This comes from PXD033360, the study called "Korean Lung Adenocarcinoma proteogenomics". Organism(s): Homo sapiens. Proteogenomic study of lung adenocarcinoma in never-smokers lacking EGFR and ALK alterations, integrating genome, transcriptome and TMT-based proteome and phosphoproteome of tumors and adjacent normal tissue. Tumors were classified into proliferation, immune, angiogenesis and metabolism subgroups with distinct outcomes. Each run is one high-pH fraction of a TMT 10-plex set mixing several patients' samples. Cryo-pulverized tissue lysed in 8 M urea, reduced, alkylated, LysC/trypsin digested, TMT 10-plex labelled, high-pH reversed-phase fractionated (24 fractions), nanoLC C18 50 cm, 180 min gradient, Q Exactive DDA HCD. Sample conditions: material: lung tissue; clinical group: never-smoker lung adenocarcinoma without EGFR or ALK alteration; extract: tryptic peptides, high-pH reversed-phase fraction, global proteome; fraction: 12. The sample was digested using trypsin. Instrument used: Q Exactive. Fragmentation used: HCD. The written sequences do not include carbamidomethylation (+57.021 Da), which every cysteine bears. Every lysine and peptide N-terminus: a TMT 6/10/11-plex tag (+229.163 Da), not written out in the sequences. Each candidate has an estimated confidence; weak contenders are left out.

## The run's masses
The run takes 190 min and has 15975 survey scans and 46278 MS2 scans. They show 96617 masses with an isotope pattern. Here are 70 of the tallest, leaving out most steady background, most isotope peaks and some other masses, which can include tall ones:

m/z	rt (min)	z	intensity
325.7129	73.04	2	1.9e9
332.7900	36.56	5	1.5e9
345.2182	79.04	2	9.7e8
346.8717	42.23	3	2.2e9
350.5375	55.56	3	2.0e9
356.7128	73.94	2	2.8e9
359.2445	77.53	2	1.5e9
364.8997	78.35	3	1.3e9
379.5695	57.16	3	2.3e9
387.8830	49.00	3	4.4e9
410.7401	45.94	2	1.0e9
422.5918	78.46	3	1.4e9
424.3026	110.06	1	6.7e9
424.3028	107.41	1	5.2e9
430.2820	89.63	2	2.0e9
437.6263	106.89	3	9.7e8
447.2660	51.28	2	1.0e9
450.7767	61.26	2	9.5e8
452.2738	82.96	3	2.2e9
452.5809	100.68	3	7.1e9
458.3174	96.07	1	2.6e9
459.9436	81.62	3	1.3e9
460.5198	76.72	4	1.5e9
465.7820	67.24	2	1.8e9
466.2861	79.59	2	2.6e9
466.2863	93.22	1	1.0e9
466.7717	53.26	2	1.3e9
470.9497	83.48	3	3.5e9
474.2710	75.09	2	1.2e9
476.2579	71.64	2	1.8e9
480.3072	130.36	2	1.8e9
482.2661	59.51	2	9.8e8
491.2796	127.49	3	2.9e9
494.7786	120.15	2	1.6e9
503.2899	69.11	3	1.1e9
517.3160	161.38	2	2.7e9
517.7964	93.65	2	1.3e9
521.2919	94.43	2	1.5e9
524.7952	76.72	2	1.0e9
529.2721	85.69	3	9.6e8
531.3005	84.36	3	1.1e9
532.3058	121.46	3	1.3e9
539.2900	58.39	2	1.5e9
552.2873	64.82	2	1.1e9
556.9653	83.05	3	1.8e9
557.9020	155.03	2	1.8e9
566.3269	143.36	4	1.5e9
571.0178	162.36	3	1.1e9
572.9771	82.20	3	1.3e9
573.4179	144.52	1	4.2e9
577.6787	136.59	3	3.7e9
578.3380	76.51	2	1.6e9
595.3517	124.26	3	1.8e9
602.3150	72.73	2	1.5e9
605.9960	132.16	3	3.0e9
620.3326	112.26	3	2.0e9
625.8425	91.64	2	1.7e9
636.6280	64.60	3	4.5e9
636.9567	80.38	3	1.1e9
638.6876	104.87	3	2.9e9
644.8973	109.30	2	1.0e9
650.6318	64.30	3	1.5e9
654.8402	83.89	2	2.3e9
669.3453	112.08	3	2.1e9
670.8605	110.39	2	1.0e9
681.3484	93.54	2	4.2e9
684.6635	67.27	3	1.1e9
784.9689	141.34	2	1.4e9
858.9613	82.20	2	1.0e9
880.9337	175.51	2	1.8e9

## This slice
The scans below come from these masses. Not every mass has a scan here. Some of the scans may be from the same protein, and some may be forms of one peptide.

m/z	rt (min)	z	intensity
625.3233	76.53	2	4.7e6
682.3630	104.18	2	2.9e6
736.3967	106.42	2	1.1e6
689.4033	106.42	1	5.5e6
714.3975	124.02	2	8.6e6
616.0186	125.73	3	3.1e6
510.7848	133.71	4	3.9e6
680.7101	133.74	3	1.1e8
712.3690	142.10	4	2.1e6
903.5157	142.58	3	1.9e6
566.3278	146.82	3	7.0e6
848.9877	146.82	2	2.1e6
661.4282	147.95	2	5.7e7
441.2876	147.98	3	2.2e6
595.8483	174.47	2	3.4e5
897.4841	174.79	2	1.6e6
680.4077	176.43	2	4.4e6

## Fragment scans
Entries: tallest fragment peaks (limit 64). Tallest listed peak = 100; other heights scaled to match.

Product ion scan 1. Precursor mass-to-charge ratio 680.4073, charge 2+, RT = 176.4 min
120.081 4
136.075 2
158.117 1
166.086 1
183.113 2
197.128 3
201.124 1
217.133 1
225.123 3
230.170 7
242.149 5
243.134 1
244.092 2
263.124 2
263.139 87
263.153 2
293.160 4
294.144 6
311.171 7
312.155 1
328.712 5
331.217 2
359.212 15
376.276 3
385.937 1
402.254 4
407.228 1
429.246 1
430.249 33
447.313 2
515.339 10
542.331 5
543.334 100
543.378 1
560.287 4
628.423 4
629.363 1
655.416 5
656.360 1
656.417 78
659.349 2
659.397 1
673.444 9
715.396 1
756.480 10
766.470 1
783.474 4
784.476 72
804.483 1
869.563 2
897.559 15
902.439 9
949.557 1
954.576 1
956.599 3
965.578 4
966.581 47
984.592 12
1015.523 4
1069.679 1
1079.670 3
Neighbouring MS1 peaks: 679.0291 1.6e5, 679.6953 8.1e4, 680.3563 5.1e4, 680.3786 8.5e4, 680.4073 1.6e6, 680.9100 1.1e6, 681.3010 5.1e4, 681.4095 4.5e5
Possible peptides: {"EALLQISIPF": 0.99}
Protein: Protein Niban 2 (NIBAN2, Q96TA1)
Matched peaks:
ion	m/z
imm. F	120.081
y1+	166.086
int IS-H2O	183.113
int IS	201.124
tag ion	230.170
int LQ	242.149
y2+	263.139
a1+	331.217
b1+	359.212
a2+	402.254
b2+	430.249
a3+	515.339
b3+	543.334
a4+	628.423
b4+	656.417
a5+	756.480
b5-H2O+	766.470
b5+	784.476
a6+	869.563
b6+	897.559
a7+	956.599
b7-H2O+	966.581
b7+	984.592
b8-H2O+	1079.670

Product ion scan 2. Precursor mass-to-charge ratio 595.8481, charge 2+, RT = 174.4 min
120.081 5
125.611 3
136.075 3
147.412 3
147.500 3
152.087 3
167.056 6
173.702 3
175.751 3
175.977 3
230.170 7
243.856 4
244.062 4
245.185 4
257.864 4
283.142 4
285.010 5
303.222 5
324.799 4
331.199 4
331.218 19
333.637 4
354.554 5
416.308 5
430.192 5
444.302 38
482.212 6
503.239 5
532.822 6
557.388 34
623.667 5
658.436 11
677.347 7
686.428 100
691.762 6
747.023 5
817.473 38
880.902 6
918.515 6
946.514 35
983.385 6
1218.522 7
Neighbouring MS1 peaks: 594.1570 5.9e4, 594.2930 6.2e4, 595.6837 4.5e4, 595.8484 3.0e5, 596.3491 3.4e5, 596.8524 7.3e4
Possible peptides: {"TILEMEII": 0.99}
Protein: ATP synthase subunit s, mitochondrial (DMAC2L, Q99766)
Matched peaks:
ion	m/z
tag ion	230.170
y2+	245.185
a1+	303.222
b1+	331.218
a2+	416.308
b2+	444.302
b3+	557.388
a4+	658.436
b4+	686.428
b5+	817.473
a6+	918.515
b6+	946.514

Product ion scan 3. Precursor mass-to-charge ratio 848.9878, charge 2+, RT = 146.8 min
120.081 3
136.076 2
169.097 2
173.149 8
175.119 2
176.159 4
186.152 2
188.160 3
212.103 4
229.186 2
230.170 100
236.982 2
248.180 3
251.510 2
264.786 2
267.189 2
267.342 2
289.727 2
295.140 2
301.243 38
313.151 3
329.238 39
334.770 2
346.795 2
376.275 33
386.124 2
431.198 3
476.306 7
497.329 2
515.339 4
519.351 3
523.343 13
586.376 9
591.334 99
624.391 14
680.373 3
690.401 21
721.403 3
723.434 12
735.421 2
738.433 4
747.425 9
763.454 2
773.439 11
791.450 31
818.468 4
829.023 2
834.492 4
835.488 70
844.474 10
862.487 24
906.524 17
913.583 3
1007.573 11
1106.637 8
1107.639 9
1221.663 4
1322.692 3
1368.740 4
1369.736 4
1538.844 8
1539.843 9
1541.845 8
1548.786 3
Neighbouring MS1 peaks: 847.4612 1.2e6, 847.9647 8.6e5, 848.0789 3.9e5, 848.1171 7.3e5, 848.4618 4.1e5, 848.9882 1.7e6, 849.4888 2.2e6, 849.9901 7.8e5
Possible peptides: {"VFDVTAPNTFK": 0.99}
Protein: Ras-related protein Rab-7a (RAB7A, P51149)
Matched peaks:
ion	m/z
imm. F	120.081
int AP	169.097
int PN	212.103
tag ion	230.170
int PNT-H2O	295.140
a1+	301.243
int PNT	313.151
b1+	329.238
y1+	376.275
b2+	476.306
y2+	523.343
b3+	591.334
y3+	624.391
b4+	690.401
y4-NH3+	721.403
y4+	738.433
a5+	763.454
b5-H2O+	773.439
b5+	791.450
y5-NH3+	818.468
a6+	834.492
y5+	835.488
b6-H2O+	844.474
b6+	862.487
y6+	906.524
y7+	1007.573
y8+	1106.637
y8+ isotope	1107.639
y9+	1221.663
y10+	1368.740
y10+ isotope	1369.736

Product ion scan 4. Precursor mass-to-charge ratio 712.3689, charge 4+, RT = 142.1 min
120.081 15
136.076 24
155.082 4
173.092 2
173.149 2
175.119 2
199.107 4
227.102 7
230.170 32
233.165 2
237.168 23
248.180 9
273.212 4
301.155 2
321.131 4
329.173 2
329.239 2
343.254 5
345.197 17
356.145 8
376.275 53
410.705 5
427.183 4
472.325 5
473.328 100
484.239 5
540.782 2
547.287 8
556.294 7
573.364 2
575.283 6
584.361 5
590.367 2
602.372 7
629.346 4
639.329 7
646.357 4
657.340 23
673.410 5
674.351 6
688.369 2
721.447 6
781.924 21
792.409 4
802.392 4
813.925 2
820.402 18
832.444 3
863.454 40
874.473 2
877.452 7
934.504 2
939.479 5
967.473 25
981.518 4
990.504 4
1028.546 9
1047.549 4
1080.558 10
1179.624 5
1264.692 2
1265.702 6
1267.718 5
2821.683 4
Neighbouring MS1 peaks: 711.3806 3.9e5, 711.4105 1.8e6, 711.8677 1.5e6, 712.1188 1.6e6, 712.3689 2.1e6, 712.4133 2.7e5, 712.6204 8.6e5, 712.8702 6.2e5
Possible peptides: {"DPNTYFIVGTAM[+15.9949]VYPEEAEPK as its M+1 isotope": 0.99}
Protein: DNA damage-binding protein 1 (DDB1, Q16531)
Matched peaks:
ion	m/z
imm. F	120.081
imm. Y	136.076
int TA-H2O	155.082
int TA	173.092
int PE-CO	199.107
int PE	227.102
tag ion	230.170
y2++	237.168
b1+	345.197
int PEE	356.145
y1+	376.275
int PEEA	427.183
y2+	473.328
b3+	556.294
y3-H2O+	584.361
y3+	602.372
a4+	629.346
b4-H2O+	639.329
b4+	657.340
y4+	673.410
a5+	792.409
b5-H2O+	802.392
b5+	820.402
a6+	939.479
b6+	967.473
y7+	1028.546
b7+	1080.558
b8+	1179.624

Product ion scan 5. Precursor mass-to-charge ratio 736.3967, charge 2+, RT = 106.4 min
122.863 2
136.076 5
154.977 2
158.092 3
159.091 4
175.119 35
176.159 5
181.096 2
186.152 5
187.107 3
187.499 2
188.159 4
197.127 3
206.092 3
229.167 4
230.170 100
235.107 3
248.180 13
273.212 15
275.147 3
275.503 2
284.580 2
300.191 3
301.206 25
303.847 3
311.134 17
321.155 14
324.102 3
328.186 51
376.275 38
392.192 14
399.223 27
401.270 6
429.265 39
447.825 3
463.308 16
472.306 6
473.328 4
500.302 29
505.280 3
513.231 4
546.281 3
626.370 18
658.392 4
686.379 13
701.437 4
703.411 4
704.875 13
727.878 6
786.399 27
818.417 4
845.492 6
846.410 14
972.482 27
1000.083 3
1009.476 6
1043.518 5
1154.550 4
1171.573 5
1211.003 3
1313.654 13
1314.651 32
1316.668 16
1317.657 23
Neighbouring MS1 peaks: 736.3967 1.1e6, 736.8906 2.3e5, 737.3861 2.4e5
Possible peptides: {"AQAWCYSK": 0.90}
Protein: Ras-related protein Rab-7a (RAB7A, P51149)
Matched peaks:
ion	m/z
imm. Y	136.076
imm. W	159.091
tag ion	230.170
a1+	273.212
b1+	301.206
y1+	376.275
a2+	401.270
b2+	429.265
y2+	463.308
a3+	472.306
b3+	500.302
y3+	626.370
b4+	686.379
p-NH3++	727.878
y4+	786.399
a5+	818.417
b5+	846.410
y5+	972.482
b6+	1009.476
y6+	1043.518
y7-NH3+	1154.550
y7+	1171.573

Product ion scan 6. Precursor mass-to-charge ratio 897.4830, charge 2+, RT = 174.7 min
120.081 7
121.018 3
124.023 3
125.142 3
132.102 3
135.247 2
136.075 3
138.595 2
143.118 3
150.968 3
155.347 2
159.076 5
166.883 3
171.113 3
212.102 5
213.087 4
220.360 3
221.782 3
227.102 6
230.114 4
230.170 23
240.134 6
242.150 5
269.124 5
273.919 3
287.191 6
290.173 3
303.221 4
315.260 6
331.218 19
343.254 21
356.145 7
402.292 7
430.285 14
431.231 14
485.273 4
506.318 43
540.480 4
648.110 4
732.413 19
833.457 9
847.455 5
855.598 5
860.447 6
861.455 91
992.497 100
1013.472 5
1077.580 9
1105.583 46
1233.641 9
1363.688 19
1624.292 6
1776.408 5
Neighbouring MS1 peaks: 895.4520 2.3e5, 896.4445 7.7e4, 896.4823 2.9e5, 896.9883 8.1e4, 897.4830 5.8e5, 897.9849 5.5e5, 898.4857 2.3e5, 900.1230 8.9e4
Possible peptides: {"IYPEEMIQTGISAI": 0.99}
Protein: V-type proton ATPase subunit B, brain isoform (ATP6V1B2, P21281)
Matched peaks:
ion	m/z
y1+	132.102
imm. Y	136.075
int GI-CO	143.118
int TG	159.076
int GI	171.113
int QT-H2O	212.102
int PE	227.102
int QT	230.114
tag ion	230.170
int IQ	242.150
y3+	290.173
a1+	315.260
b1+	343.254
int PEE	356.145
b2+	506.318
b4+	732.413
a5+	833.457
b5+	861.455
b6+	992.497
a7+	1077.580
b7+	1105.583
b8+	1233.641

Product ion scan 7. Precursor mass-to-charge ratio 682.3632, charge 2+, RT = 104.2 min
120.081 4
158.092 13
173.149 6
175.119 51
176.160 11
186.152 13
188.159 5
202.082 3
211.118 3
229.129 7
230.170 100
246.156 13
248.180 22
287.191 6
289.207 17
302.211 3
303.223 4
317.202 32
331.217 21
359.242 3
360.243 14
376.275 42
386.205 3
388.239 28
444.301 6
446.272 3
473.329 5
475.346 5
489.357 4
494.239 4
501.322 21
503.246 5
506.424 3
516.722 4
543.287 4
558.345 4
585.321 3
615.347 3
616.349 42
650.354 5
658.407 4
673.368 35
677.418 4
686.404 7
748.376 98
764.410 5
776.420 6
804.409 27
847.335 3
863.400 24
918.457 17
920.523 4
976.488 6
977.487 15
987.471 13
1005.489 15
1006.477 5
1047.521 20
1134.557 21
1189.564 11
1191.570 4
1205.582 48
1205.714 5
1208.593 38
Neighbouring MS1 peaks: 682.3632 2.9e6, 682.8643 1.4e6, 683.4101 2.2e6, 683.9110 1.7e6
Possible peptides: {"SAIDGMNSIAR": 0.99}
Protein: V-type proton ATPase subunit B, brain isoform (ATP6V1B2, P21281)
Matched peaks:
ion	m/z
y1-NH3+	158.092
y1+	175.119
int NS	202.082
y2-NH3+	229.129
tag ion	230.170
y2+	246.156
a1+	289.207
b1+	317.202
y3+	359.242
a2+	360.243
int NSIA	386.205
b2+	388.239
y4+	446.272
a3+	473.329
b3+	501.322
y5-NH3+	543.287
b4+	616.349
b5+	673.368
y7+	748.376
a6+	776.420
b6+	804.409
y8+	863.400
b7+	918.457
y9+	976.488
a8+	977.487
b8-H2O+	987.471
b8+	1005.489
y10+	1047.521

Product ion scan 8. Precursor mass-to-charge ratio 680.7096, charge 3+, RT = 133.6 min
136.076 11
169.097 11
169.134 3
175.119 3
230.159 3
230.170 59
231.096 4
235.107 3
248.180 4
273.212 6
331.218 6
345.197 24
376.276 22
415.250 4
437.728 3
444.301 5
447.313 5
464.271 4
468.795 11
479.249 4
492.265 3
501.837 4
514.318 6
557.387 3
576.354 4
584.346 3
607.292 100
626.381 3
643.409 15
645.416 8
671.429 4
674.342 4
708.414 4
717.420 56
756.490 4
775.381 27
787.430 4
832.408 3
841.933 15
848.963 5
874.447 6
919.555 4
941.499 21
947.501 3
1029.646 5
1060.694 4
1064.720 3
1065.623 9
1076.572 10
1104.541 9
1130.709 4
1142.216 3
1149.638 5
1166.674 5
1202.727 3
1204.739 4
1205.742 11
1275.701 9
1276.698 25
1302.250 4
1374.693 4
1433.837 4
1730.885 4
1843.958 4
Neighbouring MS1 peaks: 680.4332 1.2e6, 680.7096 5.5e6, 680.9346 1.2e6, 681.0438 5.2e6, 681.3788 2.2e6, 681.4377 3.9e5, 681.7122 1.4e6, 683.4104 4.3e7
Possible peptides: {"DFDPAVTEYIQRK": 0.99}
Protein: Fructose-1,6-bisphosphatase 1 (FBP1, P09467)
Matched peaks:
ion	m/z
imm. Y	136.076
int PA	169.097
tag ion	230.170
int TE	231.096
b1+	345.197
y1+	376.276
a2+	464.271
y5++	468.795
b2+	492.265
b3+	607.292
y3-NH3+	643.409
y10-H2O++	708.414
y10++	717.420
y4-NH3+	756.490
b5+	775.381
b6+	874.447
y5-NH3+	919.555
y6+	1065.623
b8+	1104.541
y7-NH3+	1149.638
y7+	1166.674
y10+	1433.837
Probably co-isolated: TILNLEAK, 2+, precursor 680.43. Ions: b2+ 444.301, y2+ 447.313, b3+ 557.387, y3+ 576.354, b4+ 671.429, y7+ 1029.646

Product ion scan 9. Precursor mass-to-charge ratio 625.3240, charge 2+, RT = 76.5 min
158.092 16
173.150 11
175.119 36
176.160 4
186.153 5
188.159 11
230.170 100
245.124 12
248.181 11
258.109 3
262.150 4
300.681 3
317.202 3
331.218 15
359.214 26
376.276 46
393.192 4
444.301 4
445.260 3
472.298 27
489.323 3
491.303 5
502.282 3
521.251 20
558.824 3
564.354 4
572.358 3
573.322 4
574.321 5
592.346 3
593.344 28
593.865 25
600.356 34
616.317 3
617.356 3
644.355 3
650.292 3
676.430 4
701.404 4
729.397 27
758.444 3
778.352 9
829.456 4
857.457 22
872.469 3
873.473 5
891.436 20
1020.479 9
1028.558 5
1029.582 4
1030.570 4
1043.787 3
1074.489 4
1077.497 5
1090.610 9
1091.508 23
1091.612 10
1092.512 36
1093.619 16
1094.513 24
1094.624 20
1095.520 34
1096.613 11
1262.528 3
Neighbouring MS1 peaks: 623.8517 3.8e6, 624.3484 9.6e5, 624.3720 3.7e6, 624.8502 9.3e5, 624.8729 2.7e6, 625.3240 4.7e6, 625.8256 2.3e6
Possible peptides: {"ELQEQMSR": 0.99}
Protein: eIF5-mimic protein 2 (BZW1, Q7L1Q6)
Matched peaks:
ion	m/z
y1-NH3+	158.092
y1+	175.119
tag ion	230.170
y2-NH3+	245.124
y2+	262.150
a1+	331.218
b1+	359.214
y3+	393.192
a2+	444.301
b2+	472.298
y4+	521.251
a3+	572.358
b3+	600.356
p-H2O++	616.317
y5+	650.292
a4+	701.404
b4+	729.397
y6+	778.352
b5+	857.457
y7+	891.436

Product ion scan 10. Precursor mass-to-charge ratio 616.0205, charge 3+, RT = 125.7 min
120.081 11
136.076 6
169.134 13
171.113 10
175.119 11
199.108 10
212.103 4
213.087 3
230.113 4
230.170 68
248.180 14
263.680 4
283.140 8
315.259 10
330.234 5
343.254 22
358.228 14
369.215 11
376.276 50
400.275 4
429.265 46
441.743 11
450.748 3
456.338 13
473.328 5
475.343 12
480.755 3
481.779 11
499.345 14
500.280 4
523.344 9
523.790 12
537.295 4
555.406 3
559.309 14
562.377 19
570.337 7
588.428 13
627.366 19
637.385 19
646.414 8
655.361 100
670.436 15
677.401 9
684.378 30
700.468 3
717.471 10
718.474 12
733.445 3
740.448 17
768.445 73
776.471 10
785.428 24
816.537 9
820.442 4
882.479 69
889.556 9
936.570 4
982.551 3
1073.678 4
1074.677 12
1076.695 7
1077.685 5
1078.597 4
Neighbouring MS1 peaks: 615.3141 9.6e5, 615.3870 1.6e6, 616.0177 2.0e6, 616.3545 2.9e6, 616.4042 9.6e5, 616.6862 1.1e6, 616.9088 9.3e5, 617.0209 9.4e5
Possible peptides: {"GAAPELPVPTGGPAVGAR": 0.99}
Protein: V-type proton ATPase subunit B, brain isoform (ATP6V1B2, P21281)
Matched peaks:
ion	m/z
int AV	171.113
y1+	175.119
int PT	199.108
int GGP	212.103
tag ion	230.170
int GGPA	283.140
a2+	330.234
b2+	358.228
b3+	429.265
y10++	441.743
y6+	570.337
a5+	627.366
b5+	655.361
y8+	684.378
a6+	740.448
b6+	768.445
y9+	785.428
y10+	882.479
y12+	1078.597

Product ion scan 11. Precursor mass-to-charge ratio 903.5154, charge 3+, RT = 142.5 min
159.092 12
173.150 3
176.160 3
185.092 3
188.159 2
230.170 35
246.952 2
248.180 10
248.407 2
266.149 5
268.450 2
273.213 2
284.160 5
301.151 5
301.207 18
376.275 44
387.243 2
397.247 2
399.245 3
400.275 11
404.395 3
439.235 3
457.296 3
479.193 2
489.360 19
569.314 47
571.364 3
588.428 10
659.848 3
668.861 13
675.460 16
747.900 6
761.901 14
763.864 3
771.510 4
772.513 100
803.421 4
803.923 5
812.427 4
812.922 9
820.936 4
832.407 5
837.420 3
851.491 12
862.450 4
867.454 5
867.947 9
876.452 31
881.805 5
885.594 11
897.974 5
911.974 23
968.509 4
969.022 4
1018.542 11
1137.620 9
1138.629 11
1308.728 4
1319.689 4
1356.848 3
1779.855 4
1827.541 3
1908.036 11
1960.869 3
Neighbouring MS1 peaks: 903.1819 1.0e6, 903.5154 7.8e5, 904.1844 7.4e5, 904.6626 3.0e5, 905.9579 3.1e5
Possible peptides: {"AVGPSRAPGDQAWTQALPSVIK as its M+1 isotope": 0.99}
Protein: Isoform 2 of D-glutamate cyclase, mitochondrial (DGLUCY, Q7Z3D6-2) (or a close relative)
Matched peaks:
ion	m/z
imm. W	159.092
int PS	185.092
tag ion	230.170
int PSV-H2O	266.149
a1+	273.213
int PSV	284.160
int TQA	301.151
b1+	301.207
y1+	376.275
int LPSV	397.247
b6++	399.245
b2+	400.275
b3+	457.296
y2+	489.360
b10++	569.314
y3+	588.428
b12++	668.861
y4+	675.460
b13++	761.901
y5+	772.513
b14-H2O++	803.421
b14-H2O++ isotope	803.923
b14++	812.427
b14++ isotope	812.922
b7-NH3+	851.491
b15-H2O++	867.454
b15-NH3++	867.947
b15++	876.452
y6+	885.594
b16++	911.974
b17++	968.509
b10+	1137.620
b10+ isotope	1138.629
b12-NH3+	1319.689

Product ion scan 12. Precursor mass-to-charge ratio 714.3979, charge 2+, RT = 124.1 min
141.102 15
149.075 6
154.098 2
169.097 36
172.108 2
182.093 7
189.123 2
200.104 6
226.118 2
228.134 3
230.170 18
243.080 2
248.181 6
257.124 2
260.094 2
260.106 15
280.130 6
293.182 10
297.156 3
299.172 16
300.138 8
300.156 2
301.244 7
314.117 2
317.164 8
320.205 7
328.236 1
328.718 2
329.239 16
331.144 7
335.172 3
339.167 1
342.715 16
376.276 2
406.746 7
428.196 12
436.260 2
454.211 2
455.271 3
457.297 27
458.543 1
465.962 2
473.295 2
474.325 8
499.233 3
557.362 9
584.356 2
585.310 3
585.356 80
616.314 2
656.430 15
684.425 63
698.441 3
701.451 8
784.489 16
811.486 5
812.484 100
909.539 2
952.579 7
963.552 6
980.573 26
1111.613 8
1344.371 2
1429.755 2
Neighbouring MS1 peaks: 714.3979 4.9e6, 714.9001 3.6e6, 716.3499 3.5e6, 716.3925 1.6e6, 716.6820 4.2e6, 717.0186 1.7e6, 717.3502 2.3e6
Possible peptides: {"VQQVQPAMQAV": 0.99}
Protein: Protein Niban 2 (NIBAN2, Q96TA1)
Matched peaks:
ion	m/z
int PA-CO	141.102
int PA	169.097
int QA-CO	172.108
y2+	189.123
int QA	200.104
int QP	226.118
int QV	228.134
tag ion	230.170
int QQ	257.124
int MQ	260.106
int QPA	297.156
y3-H2O+	299.172
int PAM	300.138
y3-NH3+	300.156
a1+	301.244
b1+	329.239
int AMQ	331.144
int QPAM	428.196
b2+	457.297
int PAMQA	499.233
a3+	557.362
b3+	585.356
y6+	616.314
a4+	656.430
b4+	684.425
a5+	784.489
b5+	812.484
b6+	909.539
a7+	952.579
b7-NH3+	963.552
b7+	980.573
b8+	1111.613

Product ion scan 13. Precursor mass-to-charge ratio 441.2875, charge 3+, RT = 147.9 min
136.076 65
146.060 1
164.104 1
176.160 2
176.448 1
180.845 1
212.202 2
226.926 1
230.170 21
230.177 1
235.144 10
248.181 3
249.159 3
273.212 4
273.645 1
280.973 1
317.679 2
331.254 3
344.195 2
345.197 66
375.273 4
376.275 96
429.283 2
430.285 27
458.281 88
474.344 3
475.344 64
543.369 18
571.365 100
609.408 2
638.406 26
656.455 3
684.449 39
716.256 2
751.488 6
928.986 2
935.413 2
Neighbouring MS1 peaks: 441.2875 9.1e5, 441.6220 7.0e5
Possible peptides: {"DIILYVK": 0.99}
Protein: eIF5-mimic protein 2 (BZW1, Q7L1Q6)
Matched peaks:
ion	m/z
imm. Y	136.076
tag ion	230.170
b1+	345.197
y1+	376.275
a2+	430.285
b2+	458.281
y2+	475.344
a3+	543.369
b3+	571.365
y3+	638.406
a4+	656.455
b4+	684.449
y4+	751.488

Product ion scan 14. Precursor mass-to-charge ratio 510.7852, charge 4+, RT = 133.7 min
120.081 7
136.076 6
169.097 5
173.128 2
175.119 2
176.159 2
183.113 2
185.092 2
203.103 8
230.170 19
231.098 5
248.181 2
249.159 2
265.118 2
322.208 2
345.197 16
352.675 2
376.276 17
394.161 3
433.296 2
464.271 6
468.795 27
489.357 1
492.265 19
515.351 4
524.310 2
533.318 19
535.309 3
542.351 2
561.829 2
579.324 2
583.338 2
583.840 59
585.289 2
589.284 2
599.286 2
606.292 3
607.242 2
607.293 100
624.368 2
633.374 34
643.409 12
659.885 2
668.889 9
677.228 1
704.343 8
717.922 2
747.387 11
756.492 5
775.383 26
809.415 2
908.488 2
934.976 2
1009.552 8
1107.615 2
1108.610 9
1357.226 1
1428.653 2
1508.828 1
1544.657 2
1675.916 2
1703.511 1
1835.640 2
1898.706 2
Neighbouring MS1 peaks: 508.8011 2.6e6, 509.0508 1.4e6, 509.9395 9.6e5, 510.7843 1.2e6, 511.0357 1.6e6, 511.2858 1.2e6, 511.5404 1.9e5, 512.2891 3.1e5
Same neutral mass as scan 8, in a different charge state and at about the same time. The peaks in common include scan 8's b1+, b2+, b3+, b5+, y1+ and y5++.
Possible peptides: {"DFDPAVTEYIQRK": 0.99}
Protein: Fructose-1,6-bisphosphatase 1 (FBP1, P09467)
Matched peaks:
ion	m/z
imm. F	120.081
imm. Y	136.076
int PA	169.097
int TE-CO	203.103
tag ion	230.170
int TE	231.098
y3-NH3++	322.208
b1+	345.197
y1+	376.276
int TEY	394.161
a2+	464.271
y5++	468.795
b2+	492.265
y2-NH3+	515.351
y6-H2O++	524.310
y6++	533.318
y7++	583.840
b3-H2O+	589.284
b3+	607.293
y8-H2O++	624.368
y8++	633.374
y3-NH3+	643.409
y9-H2O++	659.885
y9++	668.889
b4+	704.343
a5+	747.387
y4-NH3+	756.492
b5+	775.383

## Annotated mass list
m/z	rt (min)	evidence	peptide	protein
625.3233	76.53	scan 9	ELQEQMSR	BZW1
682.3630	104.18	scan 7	SAIDGMNSIAR	ATP6V1B2
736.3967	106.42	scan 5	AQAWCYSK	RAB7A
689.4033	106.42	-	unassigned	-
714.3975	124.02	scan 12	VQQVQPAMQAV	NIBAN2
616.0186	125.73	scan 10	GAAPELPVPTGGPAVGAR	ATP6V1B2
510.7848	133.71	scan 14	DFDPAVTEYIQRK	FBP1
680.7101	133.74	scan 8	DFDPAVTEYIQRK	FBP1
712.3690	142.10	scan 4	DPNTYFIVGTAM[+15.9949]VYPEEAEPK as its M+1 isotope	DDB1
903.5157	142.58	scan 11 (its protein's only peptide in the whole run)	AVGPSRAPGDQAWTQALPSVIK as its M+1 isotope	DGLUCY (or a close relative) (rests on one peptide)
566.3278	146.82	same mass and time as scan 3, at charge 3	VFDVTAPNTFK	RAB7A
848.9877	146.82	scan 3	VFDVTAPNTFK	RAB7A
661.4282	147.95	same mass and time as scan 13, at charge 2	DIILYVK	BZW1
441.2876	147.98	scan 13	DIILYVK	BZW1
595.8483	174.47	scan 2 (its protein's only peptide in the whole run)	TILEMEII	DMAC2L (rests on one peptide)
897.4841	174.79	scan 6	IYPEEMIQTGISAI	ATP6V1B2
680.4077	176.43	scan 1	EALLQISIPF	NIBAN2

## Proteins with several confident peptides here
- Scans 1 and 12: 2 peptides of Protein Niban 2 (NIBAN2, Q96TA1). These scans cover residues 294-304 and 494-503 of its 746 residues.
- Scans 3 and 5: 2 peptides of Ras-related protein Rab-7a (RAB7A, P51149). These scans cover residues 87-97 and 139-146 of its 207 residues.
- Scans 6, 7 and 10: 3 peptides of V-type proton ATPase subunit B, brain isoform (ATP6V1B2, P21281). These scans cover residues 12-29 and 164-185 of its 511 residues.
- Scans 9 and 13: 2 peptides of eIF5-mimic protein 2 (BZW1, Q7L1Q6). These scans cover residues 260-267 and 273-279 of its 419 residues.